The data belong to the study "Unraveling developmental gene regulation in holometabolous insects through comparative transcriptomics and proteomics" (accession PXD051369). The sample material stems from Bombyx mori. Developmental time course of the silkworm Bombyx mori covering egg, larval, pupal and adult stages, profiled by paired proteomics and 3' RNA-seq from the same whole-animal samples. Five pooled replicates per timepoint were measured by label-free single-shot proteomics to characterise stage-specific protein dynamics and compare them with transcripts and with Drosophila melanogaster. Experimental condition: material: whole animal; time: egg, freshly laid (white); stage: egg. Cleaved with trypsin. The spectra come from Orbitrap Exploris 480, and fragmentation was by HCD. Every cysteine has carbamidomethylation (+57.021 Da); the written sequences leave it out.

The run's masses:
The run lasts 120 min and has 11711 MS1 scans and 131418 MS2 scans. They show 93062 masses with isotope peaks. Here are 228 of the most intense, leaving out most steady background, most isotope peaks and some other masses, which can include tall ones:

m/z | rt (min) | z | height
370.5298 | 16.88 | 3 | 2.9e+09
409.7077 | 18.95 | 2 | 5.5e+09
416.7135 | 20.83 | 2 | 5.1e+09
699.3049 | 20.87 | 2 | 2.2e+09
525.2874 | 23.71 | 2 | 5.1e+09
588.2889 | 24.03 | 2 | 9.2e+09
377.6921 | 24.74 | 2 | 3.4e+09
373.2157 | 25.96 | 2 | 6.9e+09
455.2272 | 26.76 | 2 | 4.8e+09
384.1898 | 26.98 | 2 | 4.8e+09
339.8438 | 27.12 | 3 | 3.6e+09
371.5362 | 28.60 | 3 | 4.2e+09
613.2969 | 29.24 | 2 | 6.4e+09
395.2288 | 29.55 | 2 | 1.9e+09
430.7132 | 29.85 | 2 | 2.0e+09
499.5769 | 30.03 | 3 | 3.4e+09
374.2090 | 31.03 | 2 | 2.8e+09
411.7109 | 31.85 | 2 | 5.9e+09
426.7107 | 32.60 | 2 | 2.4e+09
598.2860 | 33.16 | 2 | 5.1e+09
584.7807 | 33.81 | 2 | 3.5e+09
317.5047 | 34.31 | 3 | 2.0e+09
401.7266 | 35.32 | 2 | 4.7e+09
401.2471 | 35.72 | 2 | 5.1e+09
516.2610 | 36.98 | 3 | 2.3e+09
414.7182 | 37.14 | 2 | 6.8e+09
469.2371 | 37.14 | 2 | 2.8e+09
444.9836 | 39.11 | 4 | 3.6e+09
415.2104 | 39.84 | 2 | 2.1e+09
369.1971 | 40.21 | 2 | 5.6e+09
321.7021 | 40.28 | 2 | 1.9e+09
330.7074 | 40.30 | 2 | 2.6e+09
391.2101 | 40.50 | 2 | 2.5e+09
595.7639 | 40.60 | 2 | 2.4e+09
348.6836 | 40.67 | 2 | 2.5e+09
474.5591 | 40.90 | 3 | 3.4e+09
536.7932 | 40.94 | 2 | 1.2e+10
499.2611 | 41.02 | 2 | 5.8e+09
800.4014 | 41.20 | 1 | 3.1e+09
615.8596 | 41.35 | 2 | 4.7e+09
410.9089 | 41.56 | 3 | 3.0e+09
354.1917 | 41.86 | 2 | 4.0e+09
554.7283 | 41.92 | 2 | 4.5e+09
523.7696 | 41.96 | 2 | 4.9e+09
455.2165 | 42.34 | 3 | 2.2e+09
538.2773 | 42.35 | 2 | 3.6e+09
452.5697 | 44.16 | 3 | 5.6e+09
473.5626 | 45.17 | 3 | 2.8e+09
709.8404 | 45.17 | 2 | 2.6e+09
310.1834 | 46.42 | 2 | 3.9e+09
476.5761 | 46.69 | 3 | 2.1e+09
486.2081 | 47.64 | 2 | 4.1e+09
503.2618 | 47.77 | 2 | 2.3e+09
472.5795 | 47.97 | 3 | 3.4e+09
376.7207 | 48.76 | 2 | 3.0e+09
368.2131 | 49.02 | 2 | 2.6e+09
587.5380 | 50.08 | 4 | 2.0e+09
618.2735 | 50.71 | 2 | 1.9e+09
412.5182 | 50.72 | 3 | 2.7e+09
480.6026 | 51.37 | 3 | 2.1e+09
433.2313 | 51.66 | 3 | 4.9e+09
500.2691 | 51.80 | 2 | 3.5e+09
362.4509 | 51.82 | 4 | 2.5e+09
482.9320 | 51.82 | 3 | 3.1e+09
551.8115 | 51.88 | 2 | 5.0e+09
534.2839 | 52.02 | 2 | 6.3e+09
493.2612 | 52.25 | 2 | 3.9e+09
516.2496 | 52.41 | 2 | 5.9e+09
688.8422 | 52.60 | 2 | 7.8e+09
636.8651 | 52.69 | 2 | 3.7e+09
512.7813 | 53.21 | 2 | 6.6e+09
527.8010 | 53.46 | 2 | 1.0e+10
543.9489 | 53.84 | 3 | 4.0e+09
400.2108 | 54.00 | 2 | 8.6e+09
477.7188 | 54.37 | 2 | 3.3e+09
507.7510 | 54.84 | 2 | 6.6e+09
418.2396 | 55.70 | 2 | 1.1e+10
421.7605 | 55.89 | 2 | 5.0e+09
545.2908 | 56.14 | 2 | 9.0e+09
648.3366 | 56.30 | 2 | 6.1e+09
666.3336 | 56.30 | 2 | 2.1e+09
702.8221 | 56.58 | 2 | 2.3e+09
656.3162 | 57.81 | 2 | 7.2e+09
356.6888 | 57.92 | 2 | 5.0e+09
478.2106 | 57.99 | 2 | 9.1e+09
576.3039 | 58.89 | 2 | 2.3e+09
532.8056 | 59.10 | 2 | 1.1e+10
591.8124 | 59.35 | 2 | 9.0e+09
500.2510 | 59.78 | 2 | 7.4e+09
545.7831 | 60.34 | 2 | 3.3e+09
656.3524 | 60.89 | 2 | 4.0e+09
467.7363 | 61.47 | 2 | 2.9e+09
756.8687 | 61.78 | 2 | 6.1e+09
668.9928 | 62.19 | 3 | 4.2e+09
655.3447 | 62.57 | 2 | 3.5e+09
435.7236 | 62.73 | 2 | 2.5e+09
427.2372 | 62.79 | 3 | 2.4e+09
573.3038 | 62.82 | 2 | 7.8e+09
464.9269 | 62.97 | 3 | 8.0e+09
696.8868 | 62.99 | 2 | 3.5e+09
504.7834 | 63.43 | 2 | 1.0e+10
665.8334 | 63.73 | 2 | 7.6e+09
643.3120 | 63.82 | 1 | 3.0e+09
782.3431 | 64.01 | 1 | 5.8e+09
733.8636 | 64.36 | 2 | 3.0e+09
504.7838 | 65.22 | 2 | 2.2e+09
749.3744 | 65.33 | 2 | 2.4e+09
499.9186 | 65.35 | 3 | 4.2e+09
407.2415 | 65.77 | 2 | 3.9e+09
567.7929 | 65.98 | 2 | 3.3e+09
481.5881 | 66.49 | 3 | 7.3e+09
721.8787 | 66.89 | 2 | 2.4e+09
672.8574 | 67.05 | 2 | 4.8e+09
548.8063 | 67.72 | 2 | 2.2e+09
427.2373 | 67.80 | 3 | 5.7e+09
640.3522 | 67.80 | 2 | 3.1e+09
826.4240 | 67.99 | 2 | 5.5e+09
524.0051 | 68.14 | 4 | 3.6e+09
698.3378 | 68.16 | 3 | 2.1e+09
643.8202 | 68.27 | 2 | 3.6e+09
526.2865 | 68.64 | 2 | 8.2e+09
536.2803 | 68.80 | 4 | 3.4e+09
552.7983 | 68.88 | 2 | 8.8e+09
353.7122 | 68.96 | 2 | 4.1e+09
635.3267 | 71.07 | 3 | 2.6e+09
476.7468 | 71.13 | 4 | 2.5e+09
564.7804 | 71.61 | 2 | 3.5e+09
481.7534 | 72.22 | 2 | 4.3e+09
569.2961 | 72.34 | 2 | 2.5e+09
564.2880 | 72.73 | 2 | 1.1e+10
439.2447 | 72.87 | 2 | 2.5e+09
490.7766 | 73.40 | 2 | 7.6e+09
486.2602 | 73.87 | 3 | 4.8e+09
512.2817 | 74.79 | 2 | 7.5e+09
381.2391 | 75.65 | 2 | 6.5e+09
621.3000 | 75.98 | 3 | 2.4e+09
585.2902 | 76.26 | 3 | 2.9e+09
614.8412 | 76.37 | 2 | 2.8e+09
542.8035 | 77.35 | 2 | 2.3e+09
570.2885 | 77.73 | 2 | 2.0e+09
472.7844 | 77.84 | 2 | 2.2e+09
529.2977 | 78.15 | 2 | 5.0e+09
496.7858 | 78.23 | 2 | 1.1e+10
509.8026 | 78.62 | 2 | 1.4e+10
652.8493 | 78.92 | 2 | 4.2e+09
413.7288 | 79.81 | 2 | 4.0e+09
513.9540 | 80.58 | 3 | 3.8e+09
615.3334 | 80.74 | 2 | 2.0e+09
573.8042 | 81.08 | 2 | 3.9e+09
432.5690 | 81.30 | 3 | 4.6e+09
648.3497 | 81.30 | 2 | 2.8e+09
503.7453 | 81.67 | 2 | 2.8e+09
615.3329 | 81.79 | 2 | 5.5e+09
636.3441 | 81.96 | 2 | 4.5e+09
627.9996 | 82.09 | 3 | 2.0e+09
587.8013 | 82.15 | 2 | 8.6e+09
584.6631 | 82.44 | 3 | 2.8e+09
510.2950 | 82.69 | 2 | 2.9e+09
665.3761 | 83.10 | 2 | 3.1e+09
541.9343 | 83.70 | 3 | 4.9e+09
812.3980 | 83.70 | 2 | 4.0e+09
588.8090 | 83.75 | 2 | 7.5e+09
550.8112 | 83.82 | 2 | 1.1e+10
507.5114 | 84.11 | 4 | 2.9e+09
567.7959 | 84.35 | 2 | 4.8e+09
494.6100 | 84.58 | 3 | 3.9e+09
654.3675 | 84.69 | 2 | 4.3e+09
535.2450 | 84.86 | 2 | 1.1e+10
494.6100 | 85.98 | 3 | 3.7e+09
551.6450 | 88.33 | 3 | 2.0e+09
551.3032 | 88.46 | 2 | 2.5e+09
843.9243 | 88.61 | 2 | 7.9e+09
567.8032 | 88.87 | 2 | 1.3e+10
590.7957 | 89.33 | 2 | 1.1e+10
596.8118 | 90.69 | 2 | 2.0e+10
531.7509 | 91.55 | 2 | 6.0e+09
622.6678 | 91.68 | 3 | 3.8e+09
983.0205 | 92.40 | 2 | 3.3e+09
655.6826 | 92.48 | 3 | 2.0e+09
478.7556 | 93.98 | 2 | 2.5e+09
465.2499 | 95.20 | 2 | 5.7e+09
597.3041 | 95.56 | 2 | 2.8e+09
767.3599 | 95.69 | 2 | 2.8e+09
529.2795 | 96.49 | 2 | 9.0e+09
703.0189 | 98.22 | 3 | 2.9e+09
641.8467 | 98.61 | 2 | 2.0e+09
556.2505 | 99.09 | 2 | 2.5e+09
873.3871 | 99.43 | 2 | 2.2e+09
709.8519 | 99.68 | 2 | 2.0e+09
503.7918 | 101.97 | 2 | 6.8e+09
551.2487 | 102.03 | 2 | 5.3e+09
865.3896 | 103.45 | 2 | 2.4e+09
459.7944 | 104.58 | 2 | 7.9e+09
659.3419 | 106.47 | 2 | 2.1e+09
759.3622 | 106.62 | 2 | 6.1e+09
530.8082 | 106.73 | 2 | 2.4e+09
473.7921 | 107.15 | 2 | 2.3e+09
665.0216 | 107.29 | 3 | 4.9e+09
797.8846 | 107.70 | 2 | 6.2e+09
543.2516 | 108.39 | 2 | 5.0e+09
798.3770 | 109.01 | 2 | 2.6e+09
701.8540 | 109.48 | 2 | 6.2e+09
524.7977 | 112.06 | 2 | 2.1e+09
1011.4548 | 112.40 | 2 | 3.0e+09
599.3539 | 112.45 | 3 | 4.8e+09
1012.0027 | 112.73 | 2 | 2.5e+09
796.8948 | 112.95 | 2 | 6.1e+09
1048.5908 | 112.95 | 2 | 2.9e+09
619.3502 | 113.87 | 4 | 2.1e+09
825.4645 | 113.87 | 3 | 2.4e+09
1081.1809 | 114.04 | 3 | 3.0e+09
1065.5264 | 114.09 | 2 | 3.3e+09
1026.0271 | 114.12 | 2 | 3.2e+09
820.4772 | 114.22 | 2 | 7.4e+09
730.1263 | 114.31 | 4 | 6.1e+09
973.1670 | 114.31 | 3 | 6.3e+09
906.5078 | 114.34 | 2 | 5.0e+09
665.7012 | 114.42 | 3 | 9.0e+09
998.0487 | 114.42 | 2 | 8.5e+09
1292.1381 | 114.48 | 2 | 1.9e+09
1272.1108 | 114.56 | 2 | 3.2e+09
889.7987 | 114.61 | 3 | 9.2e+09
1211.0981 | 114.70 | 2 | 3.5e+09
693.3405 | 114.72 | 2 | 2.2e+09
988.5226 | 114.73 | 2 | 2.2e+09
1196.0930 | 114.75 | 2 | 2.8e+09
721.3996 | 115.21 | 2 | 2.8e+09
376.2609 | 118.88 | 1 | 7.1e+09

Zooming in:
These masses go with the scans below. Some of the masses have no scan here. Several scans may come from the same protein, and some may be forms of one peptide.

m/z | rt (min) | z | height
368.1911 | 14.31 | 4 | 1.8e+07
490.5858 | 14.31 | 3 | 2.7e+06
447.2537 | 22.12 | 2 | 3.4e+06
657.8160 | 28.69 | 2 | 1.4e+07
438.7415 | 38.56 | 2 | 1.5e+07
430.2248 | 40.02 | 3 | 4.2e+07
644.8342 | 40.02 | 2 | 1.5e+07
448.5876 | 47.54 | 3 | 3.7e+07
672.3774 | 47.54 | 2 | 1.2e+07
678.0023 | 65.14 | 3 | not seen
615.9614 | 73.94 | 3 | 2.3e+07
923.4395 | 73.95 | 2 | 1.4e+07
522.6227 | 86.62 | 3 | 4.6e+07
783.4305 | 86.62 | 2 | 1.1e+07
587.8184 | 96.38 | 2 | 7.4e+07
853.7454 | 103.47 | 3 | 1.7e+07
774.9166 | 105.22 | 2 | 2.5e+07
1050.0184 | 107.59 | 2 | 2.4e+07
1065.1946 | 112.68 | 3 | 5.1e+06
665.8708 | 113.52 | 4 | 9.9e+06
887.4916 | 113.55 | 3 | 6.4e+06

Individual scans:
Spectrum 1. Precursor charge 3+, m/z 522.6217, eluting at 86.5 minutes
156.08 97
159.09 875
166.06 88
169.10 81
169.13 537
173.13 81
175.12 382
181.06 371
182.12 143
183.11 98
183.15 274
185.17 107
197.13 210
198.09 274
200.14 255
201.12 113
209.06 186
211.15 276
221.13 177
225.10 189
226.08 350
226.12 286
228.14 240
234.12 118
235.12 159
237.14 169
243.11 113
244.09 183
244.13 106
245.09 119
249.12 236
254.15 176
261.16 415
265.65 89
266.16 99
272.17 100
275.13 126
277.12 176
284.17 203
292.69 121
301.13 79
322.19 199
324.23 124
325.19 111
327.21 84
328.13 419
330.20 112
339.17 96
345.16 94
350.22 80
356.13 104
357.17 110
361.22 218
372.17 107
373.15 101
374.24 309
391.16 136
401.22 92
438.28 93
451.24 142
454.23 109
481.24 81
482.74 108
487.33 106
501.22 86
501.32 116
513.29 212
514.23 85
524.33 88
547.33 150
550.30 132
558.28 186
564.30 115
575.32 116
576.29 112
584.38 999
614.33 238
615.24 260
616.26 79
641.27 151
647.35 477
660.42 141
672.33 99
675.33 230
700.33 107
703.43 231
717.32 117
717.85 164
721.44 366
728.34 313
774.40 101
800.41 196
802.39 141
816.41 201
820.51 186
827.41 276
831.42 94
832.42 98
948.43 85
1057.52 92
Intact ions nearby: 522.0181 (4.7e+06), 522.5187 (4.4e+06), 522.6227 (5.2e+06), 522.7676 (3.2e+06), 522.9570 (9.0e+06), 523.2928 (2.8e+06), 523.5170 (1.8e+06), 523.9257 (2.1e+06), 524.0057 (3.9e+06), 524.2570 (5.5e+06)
Labelled peaks: 225.10: b2-H2O; 226.08: b2-NH3; 243.11: b2; 244.13: y2-NH3; 261.16: y2; 292.69: y5++; 324.23: internal-PIL; 327.21: internal-NLV; 350.22: internal-LVH; 361.22: y6++; 372.17: b3-H2O; 373.15: b3-NH3; 374.24: y3; 482.74: b8-H2O++; 487.33: y4; 501.22: b4-H2O; 524.33: y9++; 584.38: y5; 721.44: y6; 728.34: b6-H2O; 820.51: y7; 827.41: b7-H2O
Best hit: QNFENLVHPILNK
Certainty: secure

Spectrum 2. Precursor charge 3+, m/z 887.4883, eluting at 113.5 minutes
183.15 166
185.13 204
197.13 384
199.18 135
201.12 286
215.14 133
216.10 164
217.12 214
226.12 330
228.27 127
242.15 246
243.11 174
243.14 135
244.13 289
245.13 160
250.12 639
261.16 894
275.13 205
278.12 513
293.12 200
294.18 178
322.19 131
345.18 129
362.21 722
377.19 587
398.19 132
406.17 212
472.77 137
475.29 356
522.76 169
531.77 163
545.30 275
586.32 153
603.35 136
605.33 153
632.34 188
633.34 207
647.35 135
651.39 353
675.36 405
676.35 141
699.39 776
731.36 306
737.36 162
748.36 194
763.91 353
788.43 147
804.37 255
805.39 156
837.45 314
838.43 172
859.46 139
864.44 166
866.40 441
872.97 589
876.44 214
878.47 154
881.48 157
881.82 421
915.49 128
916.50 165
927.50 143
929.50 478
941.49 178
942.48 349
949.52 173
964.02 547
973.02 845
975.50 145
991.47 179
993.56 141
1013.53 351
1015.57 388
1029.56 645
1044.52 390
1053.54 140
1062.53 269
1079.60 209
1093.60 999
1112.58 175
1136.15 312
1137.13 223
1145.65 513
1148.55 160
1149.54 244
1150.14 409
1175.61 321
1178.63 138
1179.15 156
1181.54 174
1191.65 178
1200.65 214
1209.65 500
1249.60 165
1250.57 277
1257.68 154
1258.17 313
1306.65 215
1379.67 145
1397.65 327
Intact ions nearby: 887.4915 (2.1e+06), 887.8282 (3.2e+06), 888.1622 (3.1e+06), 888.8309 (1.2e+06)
Labelled peaks: 226.12: internal-PGA; 242.15: internal-GAL; 244.13: y2-NH3; 261.16: y2; 345.18: y3-NH3; 362.21: y3; 472.77: b7++; 475.29: y4; 586.32: y5-NH3; 603.35: y5; 647.35: a5; 675.36: b5; 699.39: b12++; 763.91: b13++; 788.43: b6; 837.45: b14++; 864.44: b15-NH3++; 872.97: b15++; 881.48: p-H2O+++; 881.82: p-NH3+++; 927.50: b7-NH3; 929.50: b16++; 964.02: b17-H2O++; 973.02: b17++; 993.56: y18++; 1029.56: b18++; 1093.60: b19++; 1150.14: b20++; 1191.65: b21-H2O++; 1200.65: b21++; 1257.68: b22++; 1258.17: b22++ isotope
Best hit: RLEFELRPGALDEFALSIQLTNK
Certainty: secure

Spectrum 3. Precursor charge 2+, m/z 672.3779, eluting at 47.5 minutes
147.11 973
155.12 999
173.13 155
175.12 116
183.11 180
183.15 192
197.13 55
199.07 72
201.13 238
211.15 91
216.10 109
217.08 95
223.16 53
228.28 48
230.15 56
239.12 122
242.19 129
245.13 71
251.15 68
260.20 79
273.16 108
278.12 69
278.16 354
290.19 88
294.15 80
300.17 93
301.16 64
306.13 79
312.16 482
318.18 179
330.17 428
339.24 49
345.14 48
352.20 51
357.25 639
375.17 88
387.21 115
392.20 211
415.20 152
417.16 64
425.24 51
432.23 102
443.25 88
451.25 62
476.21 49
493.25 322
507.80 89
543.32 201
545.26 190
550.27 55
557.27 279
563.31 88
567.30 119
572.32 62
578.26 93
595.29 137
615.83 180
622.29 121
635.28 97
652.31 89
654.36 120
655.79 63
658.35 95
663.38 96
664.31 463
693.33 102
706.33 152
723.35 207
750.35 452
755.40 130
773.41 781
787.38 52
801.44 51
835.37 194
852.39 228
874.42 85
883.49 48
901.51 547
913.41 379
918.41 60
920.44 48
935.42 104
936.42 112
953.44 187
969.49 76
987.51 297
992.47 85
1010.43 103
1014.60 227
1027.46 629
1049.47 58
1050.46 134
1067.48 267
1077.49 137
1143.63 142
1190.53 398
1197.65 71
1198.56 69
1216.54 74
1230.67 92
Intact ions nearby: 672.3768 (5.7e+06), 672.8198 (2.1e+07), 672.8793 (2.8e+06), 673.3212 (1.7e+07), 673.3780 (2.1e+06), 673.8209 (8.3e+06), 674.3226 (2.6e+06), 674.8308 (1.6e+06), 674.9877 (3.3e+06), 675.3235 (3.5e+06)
Labelled peaks: 147.11: y1; 173.13: a2; 183.11: b2-H2O; 201.13: b2; 242.19: y2-H2O; 260.20: y2; 312.16: b3-H2O; 330.17: b3; 339.24: y3-H2O; 357.25: y3; 387.21: y7++; 417.16: internal-TEGE; 425.24: b4-H2O; 443.25: b4; 451.25: y8++; 507.80: y9++; 543.32: y5; 563.31: y10-H2O++; 572.32: y10++; 615.83: y11++; 663.38: p-H2O++; 755.40: y7-H2O; 773.41: y7; 801.44: b7; 883.49: y8-H2O; 901.51: y8; 969.49: b9-H2O; 987.51: b9; 1014.60: y9; 1143.63: y10; 1197.65: b11; 1230.67: y11
Best hit: LSELKTEGEPIK
Certainty: secure

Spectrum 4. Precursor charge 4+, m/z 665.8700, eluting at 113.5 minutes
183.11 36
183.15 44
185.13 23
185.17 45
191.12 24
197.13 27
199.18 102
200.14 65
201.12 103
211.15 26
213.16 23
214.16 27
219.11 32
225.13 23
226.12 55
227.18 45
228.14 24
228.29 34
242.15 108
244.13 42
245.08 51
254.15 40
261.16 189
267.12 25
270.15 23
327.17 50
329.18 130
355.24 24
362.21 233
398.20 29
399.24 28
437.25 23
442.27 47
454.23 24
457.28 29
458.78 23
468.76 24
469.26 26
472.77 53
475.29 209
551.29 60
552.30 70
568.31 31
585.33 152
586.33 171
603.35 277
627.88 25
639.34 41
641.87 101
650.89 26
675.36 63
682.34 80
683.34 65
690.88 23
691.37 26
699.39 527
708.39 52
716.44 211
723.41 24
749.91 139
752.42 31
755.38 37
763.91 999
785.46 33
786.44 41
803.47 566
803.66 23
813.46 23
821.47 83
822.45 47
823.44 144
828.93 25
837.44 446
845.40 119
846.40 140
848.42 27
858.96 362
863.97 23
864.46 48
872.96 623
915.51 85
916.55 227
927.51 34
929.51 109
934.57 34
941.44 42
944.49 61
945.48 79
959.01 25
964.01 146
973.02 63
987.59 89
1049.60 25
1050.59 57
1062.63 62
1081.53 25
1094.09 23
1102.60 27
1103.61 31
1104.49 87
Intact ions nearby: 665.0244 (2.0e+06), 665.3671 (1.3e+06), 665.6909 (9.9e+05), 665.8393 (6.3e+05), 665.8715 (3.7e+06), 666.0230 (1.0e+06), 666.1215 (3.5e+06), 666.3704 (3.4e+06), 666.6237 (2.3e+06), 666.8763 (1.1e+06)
The same neutral mass as scan 2, in a different charge state and at about the same time. Recurring here: scan 2's b14++, b15++, b16++, b17++, y2, y3, y4 and y5.
Labelled peaks: 183.11: internal-LS-H2O; 185.13: internal-AL; 191.12: b3-H2O++; 201.12: internal-LS; 214.16: internal-IQ-CO; 219.11: internal-FA; 226.12: internal-PGA; 242.15: internal-IQ; 244.13: y2-NH3; 245.08: internal-DE; 261.16: y2; 329.18: internal-SIQ; 355.24: internal-IQL; 362.21: y3; 399.24: b3; 442.27: internal-LSIQ; 454.23: internal-PGALD; 457.28: y4-H2O; 458.78: y8++; 472.77: b7++; 475.29: y4; 585.33: b10++; 586.33: y5-NH3; 603.35: y5; 641.87: b11++; 675.36: b5; 690.88: b12-NH3++; 699.39: b12++; 716.44: y6; 763.91: b13++; 785.46: y7-H2O; 786.44: y7-NH3; 803.47: y7; 828.93: b14-NH3++; 837.44: b14++; 858.96: y16++; 872.96: b15++; 916.55: y8; 927.51: b7-NH3; 929.51: b16++; 964.01: b17-H2O++; 973.02: b17++; 987.59: y9
Best hit: RLEFELRPGALDEFALSIQLTNK
Certainty: secure
Probable co-eluting peptide: IVSMHALSPIVYMNYVR, charge 3, m/z 665.02; its peaks: 213.16: b2; 437.25: y3; 639.34: b6; 752.42: b7; 845.40: y6

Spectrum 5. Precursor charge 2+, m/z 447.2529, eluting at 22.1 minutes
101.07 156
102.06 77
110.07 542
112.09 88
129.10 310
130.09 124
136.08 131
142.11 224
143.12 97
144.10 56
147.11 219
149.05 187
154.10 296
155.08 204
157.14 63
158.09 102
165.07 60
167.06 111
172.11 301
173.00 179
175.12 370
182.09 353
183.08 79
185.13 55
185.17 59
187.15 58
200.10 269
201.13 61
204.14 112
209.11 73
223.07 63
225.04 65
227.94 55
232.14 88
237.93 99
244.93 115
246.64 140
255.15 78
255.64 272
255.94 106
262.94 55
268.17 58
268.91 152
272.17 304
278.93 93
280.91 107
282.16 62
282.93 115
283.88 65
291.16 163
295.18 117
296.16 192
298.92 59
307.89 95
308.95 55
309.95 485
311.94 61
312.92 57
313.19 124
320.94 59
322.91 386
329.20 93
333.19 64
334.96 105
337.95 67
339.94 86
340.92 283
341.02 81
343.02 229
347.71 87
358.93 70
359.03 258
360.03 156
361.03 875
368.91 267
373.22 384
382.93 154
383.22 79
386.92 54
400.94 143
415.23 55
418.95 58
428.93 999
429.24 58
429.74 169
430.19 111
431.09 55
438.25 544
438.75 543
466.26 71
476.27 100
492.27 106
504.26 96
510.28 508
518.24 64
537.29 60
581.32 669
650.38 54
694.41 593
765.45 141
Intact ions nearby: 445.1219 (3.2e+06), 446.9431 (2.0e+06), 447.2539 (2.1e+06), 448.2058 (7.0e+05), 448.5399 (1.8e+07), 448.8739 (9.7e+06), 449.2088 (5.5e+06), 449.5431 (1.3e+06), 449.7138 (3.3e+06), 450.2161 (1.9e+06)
Labelled peaks: 101.07: a1; 110.07: immonium H; 112.09: immonium R-NH3; 157.14: internal-AL-CO; 158.09: y1-NH3; 172.11: a2; 175.12: y1; 182.09: b2-H2O; 183.08: b2-NH3; 185.13: internal-AL; 200.10: b2; 209.11: internal-AH; 246.64: y4-H2O++; 255.15: y2-NH3; 255.64: y4++; 272.17: y2; 282.16: y5-H2O++; 291.16: y5++; 295.18: b3-H2O; 296.16: b3-NH3; 313.19: b3; 347.71: y6++; 373.22: y3; 383.22: y7++; 438.25: p-H2O++; 438.75: p-NH3++; 492.27: y4-H2O; 504.26: b5-NH3; 510.28: y4; 581.32: y5; 694.41: y6; 765.45: y7
Best hit: QALAHTPR
Certainty: secure

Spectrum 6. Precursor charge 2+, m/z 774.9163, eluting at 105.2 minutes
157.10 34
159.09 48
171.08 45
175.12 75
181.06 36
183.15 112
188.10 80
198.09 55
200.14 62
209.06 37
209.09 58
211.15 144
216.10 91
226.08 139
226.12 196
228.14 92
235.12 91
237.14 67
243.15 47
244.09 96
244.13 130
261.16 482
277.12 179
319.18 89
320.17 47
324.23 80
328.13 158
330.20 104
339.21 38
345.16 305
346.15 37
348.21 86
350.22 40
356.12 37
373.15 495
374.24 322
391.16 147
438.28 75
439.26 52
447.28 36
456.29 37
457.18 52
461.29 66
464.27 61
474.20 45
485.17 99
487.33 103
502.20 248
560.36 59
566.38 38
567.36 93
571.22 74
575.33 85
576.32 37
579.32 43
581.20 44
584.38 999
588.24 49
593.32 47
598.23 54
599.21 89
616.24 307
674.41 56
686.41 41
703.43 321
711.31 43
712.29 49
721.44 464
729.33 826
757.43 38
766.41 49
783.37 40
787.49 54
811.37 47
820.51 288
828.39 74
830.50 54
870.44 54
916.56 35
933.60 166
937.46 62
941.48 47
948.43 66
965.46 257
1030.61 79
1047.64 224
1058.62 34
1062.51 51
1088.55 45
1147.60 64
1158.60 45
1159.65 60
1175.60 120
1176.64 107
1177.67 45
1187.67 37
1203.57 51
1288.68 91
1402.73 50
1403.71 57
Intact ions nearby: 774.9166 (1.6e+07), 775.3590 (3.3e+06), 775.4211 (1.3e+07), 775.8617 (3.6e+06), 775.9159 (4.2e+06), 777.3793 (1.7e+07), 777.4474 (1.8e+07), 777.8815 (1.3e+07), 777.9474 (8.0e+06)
Against scan 1, this peptide measures about 17.03 Da lighter. Shared peaks include that scan's y2, y3, y4, y5, y6 and y7. Shifted by that mass: scan 1's b2 to 226.08.
Labelled peaks: 183.15: internal-PI-CO; 198.09: a2; 200.14: internal-NL-CO; 209.06: b2-NH3; 211.15: internal-PI; 216.10: internal-EN-CO; 226.08: b2; 228.14: internal-NL; 235.12: internal-HP; 237.14: internal-VH; 243.15: y2-H2O; 244.09: internal-EN; 244.13: y2-NH3; 261.16: y2; 277.12: internal-FE; 324.23: internal-PIL; 345.16: a3; 348.21: internal-HPI; 350.22: internal-LVH; 356.12: b3-NH3; 373.15: b3; 374.24: y3; 391.16: internal-NFE; 438.28: internal-PILN; 461.29: internal-HPIL; 464.27: internal-NLVH; 474.20: a4; 485.17: b4-NH3; 487.33: y4; 502.20: b4; 567.36: y5-NH3; 584.38: y5; 588.24: a5; 598.23: b5-H2O; 599.21: b5-NH3; 616.24: b5; 711.31: b6-H2O; 712.29: b6-NH3; 721.44: y6; 729.33: b6; 766.41: p-NH3++; 811.37: b7-NH3; 820.51: y7; 828.39: b7; 916.56: y8-NH3; 933.60: y8; 937.46: a8; 948.43: b8-NH3; 965.46: b8; 1030.61: y9-NH3; 1047.64: y9; 1062.51: b9; 1147.60: a10; 1159.65: y10-NH3; 1175.60: b10; 1288.68: b11; 1402.73: b12
Best hit: [Gln->pyro-Glu]-QNFENLVHPILNK
Certainty: secure

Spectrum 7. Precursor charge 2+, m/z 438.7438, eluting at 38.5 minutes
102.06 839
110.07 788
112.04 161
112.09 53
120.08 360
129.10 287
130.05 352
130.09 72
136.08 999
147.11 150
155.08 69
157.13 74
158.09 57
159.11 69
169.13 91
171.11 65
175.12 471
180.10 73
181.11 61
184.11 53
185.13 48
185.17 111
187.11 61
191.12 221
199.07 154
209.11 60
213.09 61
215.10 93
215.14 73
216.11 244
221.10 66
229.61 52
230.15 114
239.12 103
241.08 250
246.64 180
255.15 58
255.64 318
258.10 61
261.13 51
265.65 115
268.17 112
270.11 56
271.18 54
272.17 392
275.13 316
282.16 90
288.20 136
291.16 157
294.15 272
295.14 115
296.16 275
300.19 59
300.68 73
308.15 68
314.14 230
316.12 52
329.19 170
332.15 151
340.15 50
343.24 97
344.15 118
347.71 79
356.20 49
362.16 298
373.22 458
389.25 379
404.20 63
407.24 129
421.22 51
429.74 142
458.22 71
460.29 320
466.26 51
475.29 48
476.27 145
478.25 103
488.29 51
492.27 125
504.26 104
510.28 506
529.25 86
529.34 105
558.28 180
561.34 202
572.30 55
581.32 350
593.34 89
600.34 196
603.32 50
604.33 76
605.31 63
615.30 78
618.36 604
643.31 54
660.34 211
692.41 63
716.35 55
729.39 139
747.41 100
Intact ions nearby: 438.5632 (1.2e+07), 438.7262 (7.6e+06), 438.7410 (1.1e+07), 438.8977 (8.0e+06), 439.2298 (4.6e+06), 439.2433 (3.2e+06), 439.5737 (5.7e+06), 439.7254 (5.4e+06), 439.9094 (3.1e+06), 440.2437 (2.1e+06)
Against scan 5, this peptide measures about 17.02 Da lighter. Shared peaks include scan 5's y1, y2, y3, y4, y4++, y5, y5++ and y6++. Moved by the same mass: scan 5's b3 to 296.16.
Labelled peaks: 110.07: immonium H; 112.04: b1; 112.09: immonium R-NH3; 155.08: a2; 158.09: y1-NH3; 175.12: y1; 246.64: y4-H2O++; 255.15: y2-NH3; 255.64: y4++; 268.17: a3; 272.17: y2; 282.16: y5-H2O++; 291.16: y5++; 294.15: b6-H2O++; 296.16: b3; 347.71: y6++; 356.20: y3-NH3; 373.22: y3; 429.74: p-H2O++; 476.27: a5; 492.27: y4-H2O; 504.26: b5; 510.28: y4; 581.32: y5; 605.31: b6
Best hit: [Gln->pyro-Glu]-QALAHTPR
Certainty: probable

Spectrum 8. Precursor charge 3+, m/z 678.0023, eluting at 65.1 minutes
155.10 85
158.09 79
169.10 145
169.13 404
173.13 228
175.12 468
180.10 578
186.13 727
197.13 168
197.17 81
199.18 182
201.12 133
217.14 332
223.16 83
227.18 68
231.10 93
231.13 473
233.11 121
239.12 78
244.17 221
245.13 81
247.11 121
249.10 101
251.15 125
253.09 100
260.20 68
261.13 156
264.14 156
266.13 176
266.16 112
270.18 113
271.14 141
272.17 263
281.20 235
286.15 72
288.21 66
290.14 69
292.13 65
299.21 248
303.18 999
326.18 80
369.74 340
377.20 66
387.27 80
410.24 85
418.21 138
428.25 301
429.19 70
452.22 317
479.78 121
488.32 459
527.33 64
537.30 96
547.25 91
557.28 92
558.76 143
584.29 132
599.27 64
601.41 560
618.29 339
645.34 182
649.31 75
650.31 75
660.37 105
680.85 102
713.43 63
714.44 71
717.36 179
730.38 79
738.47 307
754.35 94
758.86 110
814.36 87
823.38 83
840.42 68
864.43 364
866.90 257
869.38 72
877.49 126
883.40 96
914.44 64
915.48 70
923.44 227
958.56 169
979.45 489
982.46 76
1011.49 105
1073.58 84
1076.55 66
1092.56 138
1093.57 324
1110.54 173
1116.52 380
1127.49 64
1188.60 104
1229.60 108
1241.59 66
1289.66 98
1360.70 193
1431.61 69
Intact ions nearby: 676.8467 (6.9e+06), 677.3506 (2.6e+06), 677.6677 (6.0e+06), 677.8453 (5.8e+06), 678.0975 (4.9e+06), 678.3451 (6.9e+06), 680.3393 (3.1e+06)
Labelled peaks: 158.09: y1-NH3; 169.10: b2-NH3; 175.12: y1; 186.13: b2; 281.20: b3-H2O; 286.15: y2-NH3; 299.21: b3; 303.18: y2; 418.21: y3; 547.25: y4; 558.76: y9++; 584.29: b11++; 618.29: y5; 649.31: b12-NH3++; 717.36: y6; 758.86: y13++; 823.38: y14++; 864.43: y7; 866.90: y15++; 914.44: y16-H2O++; 915.48: b9; 923.44: y16++; 979.45: y8; 1116.52: y9; 1229.60: y10
Best hit: GKLSEGETLHDFVAEDQR at M+1
Certainty: secure

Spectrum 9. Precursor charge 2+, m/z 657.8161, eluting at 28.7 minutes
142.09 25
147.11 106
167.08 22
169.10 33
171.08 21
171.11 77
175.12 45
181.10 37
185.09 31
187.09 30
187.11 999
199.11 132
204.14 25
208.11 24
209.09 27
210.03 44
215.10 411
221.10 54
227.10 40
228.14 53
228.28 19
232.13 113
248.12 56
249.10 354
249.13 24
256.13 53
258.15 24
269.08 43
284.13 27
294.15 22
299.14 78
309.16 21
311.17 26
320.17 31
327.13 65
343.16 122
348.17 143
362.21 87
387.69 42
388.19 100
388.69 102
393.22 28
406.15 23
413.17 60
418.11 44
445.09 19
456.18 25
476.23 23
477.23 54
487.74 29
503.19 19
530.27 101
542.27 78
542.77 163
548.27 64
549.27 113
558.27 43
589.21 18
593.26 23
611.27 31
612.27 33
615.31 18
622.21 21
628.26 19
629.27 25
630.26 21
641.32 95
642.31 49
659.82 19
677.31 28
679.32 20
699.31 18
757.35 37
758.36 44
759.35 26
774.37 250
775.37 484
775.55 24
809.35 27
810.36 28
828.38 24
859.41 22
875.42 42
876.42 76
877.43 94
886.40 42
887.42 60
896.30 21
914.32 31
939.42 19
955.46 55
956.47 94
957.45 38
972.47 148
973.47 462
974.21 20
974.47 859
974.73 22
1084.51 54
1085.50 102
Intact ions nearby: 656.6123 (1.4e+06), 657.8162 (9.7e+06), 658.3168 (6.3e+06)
Labelled peaks: 147.11: y1; 187.11: a2; 215.10: b2; 258.15: y2-NH3; 284.13: internal-PEG; 343.16: b3; 362.21: y3; 387.69: y7++; 413.17: internal-PEGE; 548.27: y5; 611.27: internal-PTPEGE; 628.26: internal-PEGESQ; 677.31: y6; 774.37: y7; 875.42: y8; 972.47: y9
Best hit: DVQPTPEGESQK
Certainty: secure

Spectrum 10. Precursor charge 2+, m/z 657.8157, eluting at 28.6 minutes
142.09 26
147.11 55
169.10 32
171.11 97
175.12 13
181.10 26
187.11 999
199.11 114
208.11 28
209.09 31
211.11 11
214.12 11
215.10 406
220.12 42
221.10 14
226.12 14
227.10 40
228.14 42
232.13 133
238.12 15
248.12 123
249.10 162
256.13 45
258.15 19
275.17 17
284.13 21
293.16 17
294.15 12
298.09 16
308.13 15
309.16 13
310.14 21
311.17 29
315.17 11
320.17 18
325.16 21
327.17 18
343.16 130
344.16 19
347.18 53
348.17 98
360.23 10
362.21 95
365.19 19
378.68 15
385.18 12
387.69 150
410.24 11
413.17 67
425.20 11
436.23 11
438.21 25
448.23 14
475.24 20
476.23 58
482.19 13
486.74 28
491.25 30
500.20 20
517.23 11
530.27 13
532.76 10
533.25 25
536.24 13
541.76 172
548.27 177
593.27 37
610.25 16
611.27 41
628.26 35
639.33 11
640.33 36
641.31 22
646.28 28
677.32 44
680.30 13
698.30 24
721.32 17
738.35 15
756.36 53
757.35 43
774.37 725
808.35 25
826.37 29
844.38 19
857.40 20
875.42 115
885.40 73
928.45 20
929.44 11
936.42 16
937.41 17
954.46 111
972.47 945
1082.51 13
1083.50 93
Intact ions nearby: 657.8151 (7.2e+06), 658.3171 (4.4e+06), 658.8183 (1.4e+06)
Same precursor as scan 9 and at about the same time. The peaks in common include scan 9's y1, y3, y5, y6, y7, y7++, y8 and y9.
Labelled peaks: 147.11: y1; 171.11: internal-PT-CO; 181.10: internal-PT-H2O; 187.11: a2; 199.11: internal-PT; 209.09: internal-PE-H2O; 215.10: b2; 226.12: internal-QP; 227.10: internal-PE; 228.14: internal-VQ; 258.15: y2-NH3; 275.17: y2; 284.13: internal-PEG; 309.16: internal-QPT-H2O; 315.17: a3; 325.16: b3-H2O; 327.17: internal-QPT; 343.16: b3; 362.21: y3; 378.68: y7-H2O++; 385.18: internal-TPEG; 387.69: y7++; 413.17: internal-PEGE; 425.20: internal-PTPE; 438.21: y8++; 486.74: y9++; 491.25: y4; 500.20: internal-PEGES; 541.76: y10-H2O++; 548.27: y5; 628.26: internal-PEGESQ; 677.32: y6; 756.36: y7-H2O; 774.37: y7; 857.40: y8-H2O; 875.42: y8; 954.46: y9-H2O; 972.47: y9; 1082.51: y10-H2O; 1083.50: y10-NH3
Best hit: DVQPTPEGESQK
Certainty: secure

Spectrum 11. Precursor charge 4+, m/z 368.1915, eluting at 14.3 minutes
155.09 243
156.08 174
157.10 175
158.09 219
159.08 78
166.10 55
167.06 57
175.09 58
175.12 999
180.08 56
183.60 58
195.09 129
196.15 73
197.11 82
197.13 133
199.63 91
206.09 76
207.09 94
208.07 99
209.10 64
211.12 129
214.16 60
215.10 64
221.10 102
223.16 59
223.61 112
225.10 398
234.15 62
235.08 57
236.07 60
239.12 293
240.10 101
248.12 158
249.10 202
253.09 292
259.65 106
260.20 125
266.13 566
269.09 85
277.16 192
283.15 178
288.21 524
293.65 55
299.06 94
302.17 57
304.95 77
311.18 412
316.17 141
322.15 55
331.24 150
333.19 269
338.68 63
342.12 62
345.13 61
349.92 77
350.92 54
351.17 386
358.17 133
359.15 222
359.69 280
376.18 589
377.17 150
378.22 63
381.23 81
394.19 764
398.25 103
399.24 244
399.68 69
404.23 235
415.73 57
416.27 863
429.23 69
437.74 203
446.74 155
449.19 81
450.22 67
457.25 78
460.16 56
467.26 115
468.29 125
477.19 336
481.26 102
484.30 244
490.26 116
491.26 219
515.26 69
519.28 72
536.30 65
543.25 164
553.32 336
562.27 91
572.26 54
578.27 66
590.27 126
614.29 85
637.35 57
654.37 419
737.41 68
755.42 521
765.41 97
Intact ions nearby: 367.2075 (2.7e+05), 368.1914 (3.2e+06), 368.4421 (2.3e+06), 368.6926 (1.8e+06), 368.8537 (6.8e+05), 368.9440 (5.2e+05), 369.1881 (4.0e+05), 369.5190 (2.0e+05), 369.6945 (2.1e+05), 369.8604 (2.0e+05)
Labelled peaks: 158.09: y1-NH3; 175.12: y1; 197.11: internal-SH-CO; 225.10: internal-SH; 239.12: b6+++; 248.12: b2-H2O; 249.10: b2-NH3; 266.13: b2; 277.16: y4++; 288.21: y2; 322.15: internal-PSH; 358.17: b6++; 376.18: b3-H2O; 378.22: y6++; 394.19: b3; 398.25: y3-H2O; 399.24: y3-NH3; 399.68: b7-H2O++; 416.27: y3; 437.74: y7-H2O++; 446.74: y7++; 450.22: b8-H2O++; 481.26: y8-H2O++; 490.26: y8++; 536.30: y4-NH3; 553.32: y4; 578.27: b5; 637.35: y5-NH3; 654.37: y5; 737.41: y6-H2O; 755.42: y6
Best hit: HQQPSHTTHQIR
Certainty: secure
Probable co-eluting peptide: AGREEASASAR, charge 3, m/z 368.85; its peaks: 333.19: y3; 404.23: y4; 491.26: y5; 614.29: b6

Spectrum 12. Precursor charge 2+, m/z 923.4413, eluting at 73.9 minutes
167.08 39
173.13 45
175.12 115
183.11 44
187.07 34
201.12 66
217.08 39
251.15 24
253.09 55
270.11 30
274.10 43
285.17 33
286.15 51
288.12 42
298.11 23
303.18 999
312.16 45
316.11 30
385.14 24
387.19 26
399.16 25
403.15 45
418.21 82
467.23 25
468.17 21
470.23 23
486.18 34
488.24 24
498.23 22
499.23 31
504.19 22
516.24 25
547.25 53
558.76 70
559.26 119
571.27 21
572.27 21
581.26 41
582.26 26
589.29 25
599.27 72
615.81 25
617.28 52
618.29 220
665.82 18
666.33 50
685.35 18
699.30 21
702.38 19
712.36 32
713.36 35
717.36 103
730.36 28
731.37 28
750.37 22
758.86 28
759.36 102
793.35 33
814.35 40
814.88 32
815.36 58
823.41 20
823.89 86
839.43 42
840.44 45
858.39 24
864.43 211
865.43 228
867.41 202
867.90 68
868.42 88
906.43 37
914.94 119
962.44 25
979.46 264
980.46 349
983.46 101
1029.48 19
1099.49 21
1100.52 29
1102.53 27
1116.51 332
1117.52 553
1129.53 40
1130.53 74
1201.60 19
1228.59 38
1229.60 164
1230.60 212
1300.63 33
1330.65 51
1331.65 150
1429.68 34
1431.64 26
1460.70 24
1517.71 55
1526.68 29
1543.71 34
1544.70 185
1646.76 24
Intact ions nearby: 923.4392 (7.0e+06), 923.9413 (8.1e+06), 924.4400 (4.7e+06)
Labelled peaks: 173.13: a2; 175.12: y1; 183.11: b2-H2O; 187.07: internal-EG; 201.12: b2; 217.08: internal-SE; 251.15: internal-LH; 253.09: internal-HD; 270.11: internal-GET-H2O; 274.10: internal-SEG; 286.15: y2-NH3; 288.12: internal-GET; 298.11: internal-EGE-H2O; 303.18: y2; 312.16: b3-H2O; 316.11: internal-EGE; 387.19: b4; 403.15: internal-SEGE; 418.21: y3; 467.23: internal-TLHD; 498.23: b5-H2O; 499.23: internal-HDFV; 516.24: b5; 547.25: y4; 558.76: y9++; 589.29: a6; 599.27: b6-H2O; 617.28: b6; 618.29: y5; 665.82: y11++; 702.38: a7; 712.36: b7-H2O; 717.36: y6; 730.36: b7; 758.86: y13++; 858.39: y15-NH3++; 864.43: y7; 865.43: y7 isotope; 979.46: y8; 1099.49: y9-NH3; 1116.51: y9; 1129.53: b10; 1228.59: b11; 1229.60: y10; 1230.60: y10 isotope; 1330.65: y11; 1543.71: b14
Best hit: LSEGETLHDFVAEDQR
Certainty: secure

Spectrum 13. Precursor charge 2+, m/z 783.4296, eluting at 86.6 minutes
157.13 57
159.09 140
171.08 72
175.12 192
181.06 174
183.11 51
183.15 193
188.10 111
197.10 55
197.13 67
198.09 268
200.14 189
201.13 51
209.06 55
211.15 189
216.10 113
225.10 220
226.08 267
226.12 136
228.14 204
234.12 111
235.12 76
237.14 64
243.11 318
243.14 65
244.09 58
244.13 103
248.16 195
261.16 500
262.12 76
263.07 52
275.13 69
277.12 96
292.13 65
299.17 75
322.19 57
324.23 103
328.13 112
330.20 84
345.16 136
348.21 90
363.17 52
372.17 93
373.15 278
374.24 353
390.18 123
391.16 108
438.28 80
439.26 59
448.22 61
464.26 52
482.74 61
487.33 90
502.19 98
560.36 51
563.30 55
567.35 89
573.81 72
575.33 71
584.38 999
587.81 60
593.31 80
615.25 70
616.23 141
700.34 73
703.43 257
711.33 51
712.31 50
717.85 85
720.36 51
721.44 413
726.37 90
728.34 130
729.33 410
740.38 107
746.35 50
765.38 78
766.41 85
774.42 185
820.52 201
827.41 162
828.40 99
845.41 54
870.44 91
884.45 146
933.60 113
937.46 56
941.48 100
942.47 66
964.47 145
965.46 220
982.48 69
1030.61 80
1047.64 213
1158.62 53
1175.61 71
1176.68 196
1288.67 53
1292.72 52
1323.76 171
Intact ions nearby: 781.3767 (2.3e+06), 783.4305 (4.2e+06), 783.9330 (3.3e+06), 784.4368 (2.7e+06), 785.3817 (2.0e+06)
The same neutral mass as scan 1, at another charge and at about the same time. The peaks in common include scan 1's b2, y2, y3, y4, y5, y6 and y7.
Labelled peaks: 183.15: internal-PI-CO; 200.14: internal-NL-CO; 211.15: internal-PI; 216.10: internal-EN-CO; 225.10: b2-H2O; 226.08: b2-NH3; 228.14: internal-NL; 234.12: internal-NF-CO; 237.14: internal-VH; 243.11: b2; 244.09: internal-EN; 244.13: y2-NH3; 261.16: y2; 262.12: internal-NF; 277.12: internal-FE; 324.23: internal-PIL; 348.21: internal-HPI; 372.17: b3-H2O; 373.15: b3-NH3; 374.24: y3; 390.18: b3; 391.16: internal-NFE; 438.28: internal-PILN; 464.26: internal-NLVH; 482.74: b8-H2O++; 487.33: y4; 502.19: b4-NH3; 567.35: y5-NH3; 584.38: y5; 587.81: b10-H2O++; 615.25: b5-H2O; 616.23: b5-NH3; 721.44: y6; 728.34: b6-H2O; 729.33: b6-NH3; 746.35: b6; 774.42: p-H2O++; 820.52: y7; 827.41: b7-H2O; 828.40: b7-NH3; 845.41: b7; 933.60: y8; 964.47: b8-H2O; 965.46: b8-NH3; 982.48: b8; 1030.61: y9-NH3; 1047.64: y9; 1176.68: y10; 1288.67: b11-NH3; 1323.76: y11
Best hit: QNFENLVHPILNK
Certainty: secure

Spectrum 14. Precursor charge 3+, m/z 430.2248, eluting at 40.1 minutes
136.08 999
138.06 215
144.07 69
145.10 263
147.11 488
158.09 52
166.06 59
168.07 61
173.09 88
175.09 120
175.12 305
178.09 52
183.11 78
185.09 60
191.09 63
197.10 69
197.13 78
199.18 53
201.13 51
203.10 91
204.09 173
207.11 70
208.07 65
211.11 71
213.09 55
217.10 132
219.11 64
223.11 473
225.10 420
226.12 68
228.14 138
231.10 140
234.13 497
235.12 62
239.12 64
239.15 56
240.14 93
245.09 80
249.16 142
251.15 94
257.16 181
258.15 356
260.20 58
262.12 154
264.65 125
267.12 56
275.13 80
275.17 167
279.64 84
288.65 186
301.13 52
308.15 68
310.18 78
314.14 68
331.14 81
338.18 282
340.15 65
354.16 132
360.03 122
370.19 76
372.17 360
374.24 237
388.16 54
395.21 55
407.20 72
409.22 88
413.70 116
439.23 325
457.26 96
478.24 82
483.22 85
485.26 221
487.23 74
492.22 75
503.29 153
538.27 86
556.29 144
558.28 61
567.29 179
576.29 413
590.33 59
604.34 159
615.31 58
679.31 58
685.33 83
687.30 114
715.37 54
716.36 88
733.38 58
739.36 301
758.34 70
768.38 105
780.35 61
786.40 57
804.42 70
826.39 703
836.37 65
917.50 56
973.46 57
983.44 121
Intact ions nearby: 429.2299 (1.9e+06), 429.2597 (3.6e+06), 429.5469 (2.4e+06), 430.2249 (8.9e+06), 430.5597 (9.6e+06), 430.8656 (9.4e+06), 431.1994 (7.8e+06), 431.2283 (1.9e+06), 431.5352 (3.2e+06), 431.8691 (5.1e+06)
Labelled peaks: 147.11: y1; 207.11: a2; 217.10: b2-H2O; 234.13: b4-H2O++; 257.16: y2-H2O; 258.15: y2-NH3; 275.17: y2; 338.18: internal-SHL; 354.16: b3-H2O; 372.17: b3; 374.24: y3; 409.22: internal-SHLA; 503.29: y4; 556.29: b5; 604.34: y5; 685.33: b6; 715.37: y6-H2O; 716.36: y6-NH3; 733.38: y6; 768.38: b7-H2O; 804.42: y7; 917.50: y8
Best hit: FSHLAETEVQK
Certainty: secure

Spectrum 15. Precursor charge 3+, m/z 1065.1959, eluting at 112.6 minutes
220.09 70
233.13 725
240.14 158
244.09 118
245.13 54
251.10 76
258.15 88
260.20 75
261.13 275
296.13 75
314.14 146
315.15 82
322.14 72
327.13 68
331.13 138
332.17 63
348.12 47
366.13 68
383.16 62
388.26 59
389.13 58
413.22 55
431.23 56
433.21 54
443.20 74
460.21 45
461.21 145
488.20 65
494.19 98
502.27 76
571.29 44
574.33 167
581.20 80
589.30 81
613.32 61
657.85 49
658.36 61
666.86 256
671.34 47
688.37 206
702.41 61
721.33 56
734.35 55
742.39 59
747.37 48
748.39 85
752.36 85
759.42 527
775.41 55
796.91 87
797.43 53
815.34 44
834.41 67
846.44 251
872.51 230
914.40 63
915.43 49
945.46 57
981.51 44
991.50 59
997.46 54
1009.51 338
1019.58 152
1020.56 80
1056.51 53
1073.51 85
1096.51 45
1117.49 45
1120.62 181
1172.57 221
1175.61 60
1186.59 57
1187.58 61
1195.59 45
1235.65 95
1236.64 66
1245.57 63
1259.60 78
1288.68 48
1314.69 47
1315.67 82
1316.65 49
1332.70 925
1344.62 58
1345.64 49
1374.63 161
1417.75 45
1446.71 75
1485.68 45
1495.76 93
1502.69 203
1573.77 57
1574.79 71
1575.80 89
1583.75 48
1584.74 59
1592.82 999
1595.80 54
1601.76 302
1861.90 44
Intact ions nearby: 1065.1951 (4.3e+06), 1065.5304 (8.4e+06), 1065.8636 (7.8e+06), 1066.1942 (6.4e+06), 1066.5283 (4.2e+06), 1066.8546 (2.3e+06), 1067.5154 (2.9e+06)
Labelled peaks: 233.13: internal-PY-CO; 240.14: b2-H2O; 244.09: internal-DQ; 245.13: internal-PF; 251.10: internal-YS; 258.15: b2; 260.20: y2; 261.13: internal-PY; 296.13: internal-PDT-H2O; 314.14: internal-PDT; 315.15: internal-QW; 322.14: internal-SAY; 331.13: internal-SDQ; 366.13: internal-YSD; 388.26: y3; 431.23: internal-PFSV; 461.21: internal-EPFS; 494.19: internal-YSDQ; 502.27: b4; 571.29: b5-H2O; 574.33: y4; 589.30: b5; 657.85: y11-H2O++; 666.86: y11++; 671.34: b6-NH3; 688.37: b6; 702.41: y5; 721.33: internal-PYPDTF; 742.39: y6-NH3; 748.39: y12++; 759.42: y6; 775.41: b7; 796.91: y13++; 846.44: b8; 872.51: y7; 981.51: a9; 991.50: b9-H2O; 1009.51: b9; 1019.58: y8; 1120.62: y9; 1172.57: b10; 1235.65: y10; 1259.60: b11; 1314.69: y11-H2O; 1315.67: y11-NH3; 1332.70: y11; 1374.63: b12; 1485.68: b13-NH3; 1495.76: y12; 1502.69: b13; 1573.77: a14; 1575.80: y13-NH3; 1583.75: b14-H2O; 1584.74: b14-NH3; 1592.82: y13; 1601.76: b14
Best hit: KEPFSVSAYYSDQVPYPDTFIGQWQIK
Certainty: secure

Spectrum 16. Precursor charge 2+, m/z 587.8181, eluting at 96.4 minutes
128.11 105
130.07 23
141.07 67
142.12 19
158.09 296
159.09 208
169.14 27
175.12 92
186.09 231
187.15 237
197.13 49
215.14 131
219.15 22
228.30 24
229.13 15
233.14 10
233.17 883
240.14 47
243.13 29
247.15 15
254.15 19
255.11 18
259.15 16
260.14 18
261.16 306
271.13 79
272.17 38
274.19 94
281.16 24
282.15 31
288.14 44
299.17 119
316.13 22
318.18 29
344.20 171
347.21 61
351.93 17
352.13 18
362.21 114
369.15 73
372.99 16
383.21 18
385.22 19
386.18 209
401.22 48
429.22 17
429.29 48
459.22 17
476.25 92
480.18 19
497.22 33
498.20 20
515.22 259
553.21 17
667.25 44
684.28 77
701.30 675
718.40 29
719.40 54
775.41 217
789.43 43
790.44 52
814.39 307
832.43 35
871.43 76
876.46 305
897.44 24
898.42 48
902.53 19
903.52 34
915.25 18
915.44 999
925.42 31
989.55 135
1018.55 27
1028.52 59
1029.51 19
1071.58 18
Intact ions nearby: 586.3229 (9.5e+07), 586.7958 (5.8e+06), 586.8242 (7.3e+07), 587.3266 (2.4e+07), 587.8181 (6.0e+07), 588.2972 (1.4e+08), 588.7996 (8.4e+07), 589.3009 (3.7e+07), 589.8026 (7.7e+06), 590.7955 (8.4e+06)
Labelled peaks: 158.09: a2; 159.09: immonium W; 175.12: y1; 186.09: b2; 229.13: y2-NH3; 281.16: b3-H2O; 282.15: b3-NH3; 299.17: b3; 347.21: y3; 383.21: internal-LTW-H2O; 401.22: internal-LTW; 459.22: y4-NH3; 476.25: y4; 775.41: y6; 876.46: y7; 989.55: y8
Best hit: NALTWLETAR
Certainty: probable

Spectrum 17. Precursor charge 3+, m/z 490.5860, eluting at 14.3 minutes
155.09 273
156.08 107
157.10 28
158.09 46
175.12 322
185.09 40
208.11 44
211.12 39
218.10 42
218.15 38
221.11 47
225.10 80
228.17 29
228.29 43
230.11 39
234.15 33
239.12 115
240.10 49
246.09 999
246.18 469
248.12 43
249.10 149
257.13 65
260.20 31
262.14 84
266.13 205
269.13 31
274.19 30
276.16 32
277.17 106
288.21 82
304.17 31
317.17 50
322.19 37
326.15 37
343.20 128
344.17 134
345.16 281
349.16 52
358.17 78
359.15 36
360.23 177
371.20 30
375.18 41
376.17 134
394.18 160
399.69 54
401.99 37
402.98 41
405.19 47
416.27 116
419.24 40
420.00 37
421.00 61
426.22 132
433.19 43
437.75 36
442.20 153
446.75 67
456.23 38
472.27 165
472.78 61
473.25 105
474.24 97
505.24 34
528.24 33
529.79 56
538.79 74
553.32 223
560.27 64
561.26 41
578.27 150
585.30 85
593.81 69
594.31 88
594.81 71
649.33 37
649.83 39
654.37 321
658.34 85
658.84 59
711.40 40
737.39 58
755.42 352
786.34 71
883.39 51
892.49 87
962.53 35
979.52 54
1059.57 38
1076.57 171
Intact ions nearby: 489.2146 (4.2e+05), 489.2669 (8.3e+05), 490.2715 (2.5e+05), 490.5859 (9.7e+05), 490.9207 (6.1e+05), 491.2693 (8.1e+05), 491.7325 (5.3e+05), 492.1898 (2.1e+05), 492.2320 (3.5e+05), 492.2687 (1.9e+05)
The same neutral mass as scan 11, at another charge and at about the same time. Shared peaks include scan 11's y1, y2, y3, y4, y4++, y5, y6 and y7++.
Labelled peaks: 158.09: y1-NH3; 175.12: y1; 248.12: b2-H2O; 249.10: b2-NH3; 266.13: b2; 277.17: y4++; 288.21: y2; 326.15: internal-SHT; 349.16: b6-H2O++; 358.17: b6++; 376.17: b3-H2O; 394.18: b3; 399.69: b7-H2O++; 416.27: y3; 437.75: y7-H2O++; 446.75: y7++; 529.79: y9-H2O++; 538.79: y9++; 553.32: y4; 560.27: b5-H2O; 578.27: b5; 593.81: y10-H2O++; 594.31: y10-NH3++; 654.37: y5; 658.34: y11-NH3++; 755.42: y6; 892.49: y7; 979.52: y8; 1076.57: y9
Best hit: HQQPSHTTHQIR
Certainty: secure

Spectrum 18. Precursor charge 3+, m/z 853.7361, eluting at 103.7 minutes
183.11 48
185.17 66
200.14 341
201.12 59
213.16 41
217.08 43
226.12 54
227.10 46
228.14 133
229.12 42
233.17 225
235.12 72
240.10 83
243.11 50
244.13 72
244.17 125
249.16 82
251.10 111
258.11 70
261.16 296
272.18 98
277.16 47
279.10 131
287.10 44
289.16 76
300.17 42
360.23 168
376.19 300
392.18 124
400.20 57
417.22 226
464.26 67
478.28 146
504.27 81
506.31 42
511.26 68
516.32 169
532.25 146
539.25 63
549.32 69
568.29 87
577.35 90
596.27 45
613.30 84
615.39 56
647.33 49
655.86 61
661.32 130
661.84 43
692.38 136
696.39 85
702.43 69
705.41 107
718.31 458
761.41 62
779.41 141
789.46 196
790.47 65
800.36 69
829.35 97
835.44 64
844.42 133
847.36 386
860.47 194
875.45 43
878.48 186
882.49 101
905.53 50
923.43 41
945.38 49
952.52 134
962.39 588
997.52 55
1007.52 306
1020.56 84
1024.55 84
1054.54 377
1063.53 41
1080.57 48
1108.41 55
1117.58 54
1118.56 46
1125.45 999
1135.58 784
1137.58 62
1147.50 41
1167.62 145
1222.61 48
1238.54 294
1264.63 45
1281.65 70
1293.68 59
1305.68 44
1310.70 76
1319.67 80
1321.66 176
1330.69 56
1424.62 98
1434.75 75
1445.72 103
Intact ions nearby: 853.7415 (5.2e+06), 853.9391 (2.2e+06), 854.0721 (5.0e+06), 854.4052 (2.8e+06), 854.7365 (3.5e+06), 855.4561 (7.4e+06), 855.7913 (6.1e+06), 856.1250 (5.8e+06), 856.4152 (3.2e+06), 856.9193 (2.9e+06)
Labelled peaks: 185.17: a2; 201.12: internal-LD-CO; 213.16: b2; 229.12: internal-LD; 240.10: internal-EQ-H2O; 243.11: internal-QN; 249.16: internal-LY-CO; 251.10: internal-YD-CO; 258.11: internal-EQ; 272.18: internal-WL-CO; 277.16: internal-LY; 279.10: internal-YD; 289.16: y2; 300.17: internal-WL; 392.18: internal-LYD; 400.20: y3-NH3; 417.22: y3; 464.26: b4; 504.27: b9++; 532.25: y4; 568.29: b10++; 577.35: b5; 692.38: b6; 718.31: y6; 779.41: b7; 829.35: y7-H2O; 847.36: y7; 860.47: b8-H2O; 878.48: b8; 962.39: y8; 1007.52: b9; 1117.58: b10-H2O; 1118.56: b10-NH3; 1125.45: y9; 1135.58: b10; 1238.54: y10; 1321.66: b11; 1424.62: y11; 1434.75: b12
Best hit: LVNHLDSVEQWLYDEGEDQNR
Certainty: secure
Probable co-eluting peptide: NIDGNVGFMDTLSNQYSSVGVVNK, charge 3, m/z 853.41; its peaks: 228.14: b2; 261.16: y2; 360.23: y3; 516.32: y5; 613.30: b6; 615.39: y6; 789.46: y8; 952.52: y9; 1080.57: y10; 1281.65: y12

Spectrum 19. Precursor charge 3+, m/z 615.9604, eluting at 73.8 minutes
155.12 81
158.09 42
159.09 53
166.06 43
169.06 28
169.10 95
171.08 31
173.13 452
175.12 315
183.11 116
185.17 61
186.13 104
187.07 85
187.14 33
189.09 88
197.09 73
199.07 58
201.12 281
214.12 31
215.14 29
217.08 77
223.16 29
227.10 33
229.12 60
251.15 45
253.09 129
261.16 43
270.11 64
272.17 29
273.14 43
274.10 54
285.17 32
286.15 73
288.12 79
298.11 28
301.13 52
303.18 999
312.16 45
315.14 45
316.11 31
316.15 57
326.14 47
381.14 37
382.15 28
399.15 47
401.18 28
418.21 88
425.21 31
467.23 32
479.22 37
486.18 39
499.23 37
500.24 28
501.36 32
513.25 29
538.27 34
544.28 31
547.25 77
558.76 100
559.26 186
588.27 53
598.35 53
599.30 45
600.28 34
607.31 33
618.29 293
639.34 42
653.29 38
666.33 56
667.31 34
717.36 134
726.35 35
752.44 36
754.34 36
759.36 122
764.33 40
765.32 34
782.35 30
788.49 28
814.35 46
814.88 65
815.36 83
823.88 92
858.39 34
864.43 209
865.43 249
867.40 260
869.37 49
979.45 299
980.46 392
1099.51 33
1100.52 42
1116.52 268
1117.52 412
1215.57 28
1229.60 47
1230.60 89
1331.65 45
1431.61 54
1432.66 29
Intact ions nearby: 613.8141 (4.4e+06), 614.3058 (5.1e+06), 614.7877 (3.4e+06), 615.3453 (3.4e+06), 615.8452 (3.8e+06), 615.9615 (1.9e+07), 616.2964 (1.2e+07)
Same neutral mass as scan 12, in a different charge state and at about the same time. The peaks in common include that scan's y4, y5, y6, y7, y8, y9, y9++ and y10.
Labelled peaks: 158.09: y1-NH3; 169.06: internal-EG-H2O; 173.13: a2; 175.12: y1; 183.11: b2-H2O; 187.07: internal-EG; 187.14: internal-TL-CO; 189.09: internal-SE-CO; 199.07: internal-SE-H2O; 201.12: b2; 215.14: internal-TL; 217.08: internal-SE; 223.16: internal-LH-CO; 251.15: internal-LH; 253.09: internal-HD; 270.11: internal-GET-H2O; 274.10: internal-SEG; 286.15: y2-NH3; 288.12: internal-GET; 303.18: y2; 312.16: b3-H2O; 401.18: y3-NH3; 418.21: y3; 425.21: b8-H2O++; 467.23: internal-TLHD; 499.23: internal-HDFV; 513.25: internal-LHDF; 547.25: y4; 558.76: y9++; 600.28: y5-H2O; 618.29: y5; 717.36: y6; 858.39: y15-NH3++; 864.43: y7; 979.45: y8; 1116.52: y9; 1229.60: y10
Best hit: LSEGETLHDFVAEDQR
Certainty: secure

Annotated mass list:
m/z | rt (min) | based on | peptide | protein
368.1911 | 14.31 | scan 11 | HQQPSHTTHQIR | 97 kDa heat shock protein (A0A8R2C6R9)
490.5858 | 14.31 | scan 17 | HQQPSHTTHQIR | 97 kDa heat shock protein (A0A8R2C6R9)
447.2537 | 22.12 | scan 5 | QALAHTPR | 97 kDa heat shock protein (A0A8R2C6R9)
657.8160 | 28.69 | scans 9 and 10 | DVQPTPEGESQK | 97 kDa heat shock protein (A0A8R2C6R9)
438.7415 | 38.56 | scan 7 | [Gln->pyro-Glu]-QALAHTPR | 97 kDa heat shock protein (A0A8R2C6R9)
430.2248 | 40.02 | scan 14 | FSHLAETEVQK | 97 kDa heat shock protein (A0A8R2C6R9)
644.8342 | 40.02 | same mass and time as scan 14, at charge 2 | FSHLAETEVQK | 97 kDa heat shock protein (A0A8R2C6R9)
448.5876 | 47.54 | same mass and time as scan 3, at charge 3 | LSELKTEGEPIK | 97 kDa heat shock protein (A0A8R2C6R9)
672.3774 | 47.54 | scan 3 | LSELKTEGEPIK | 97 kDa heat shock protein (A0A8R2C6R9)
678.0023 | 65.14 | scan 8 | GKLSEGETLHDFVAEDQR at M+1 | 97 kDa heat shock protein (A0A8R2C6R9)
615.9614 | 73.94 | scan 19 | LSEGETLHDFVAEDQR | 97 kDa heat shock protein (A0A8R2C6R9)
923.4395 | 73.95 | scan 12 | LSEGETLHDFVAEDQR | 97 kDa heat shock protein (A0A8R2C6R9)
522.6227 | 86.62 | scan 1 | QNFENLVHPILNK | 97 kDa heat shock protein (A0A8R2C6R9)
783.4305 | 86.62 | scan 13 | QNFENLVHPILNK | 97 kDa heat shock protein (A0A8R2C6R9)
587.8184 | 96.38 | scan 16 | NALTWLETAR | 97 kDa heat shock protein (A0A8R2C6R9)
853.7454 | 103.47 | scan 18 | LVNHLDSVEQWLYDEGEDQNR | 97 kDa heat shock protein (A0A8R2C6R9)
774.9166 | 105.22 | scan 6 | [Gln->pyro-Glu]-QNFENLVHPILNK | 97 kDa heat shock protein (A0A8R2C6R9)
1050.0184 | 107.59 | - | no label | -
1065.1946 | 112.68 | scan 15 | KEPFSVSAYYSDQVPYPDTFIGQWQIK | 97 kDa heat shock protein (A0A8R2C6R9)
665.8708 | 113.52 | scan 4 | RLEFELRPGALDEFALSIQLTNK | 97 kDa heat shock protein (A0A8R2C6R9)
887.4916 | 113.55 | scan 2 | RLEFELRPGALDEFALSIQLTNK | 97 kDa heat shock protein (A0A8R2C6R9)

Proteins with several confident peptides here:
- Scans 1, 2, 3, 4, 5, 6, 7, 8, 9, 10, 11, 12, 13, 14, 15, 16, 17, 18 and 19: 12 peptides of 97 kDa heat shock protein (101745384, A0A8R2C6R9). These scans cover residues 439-477, 645-662, 665-685, 692-703, 706-728, 740-750, 757-786 and 790-802 of its 840 residues.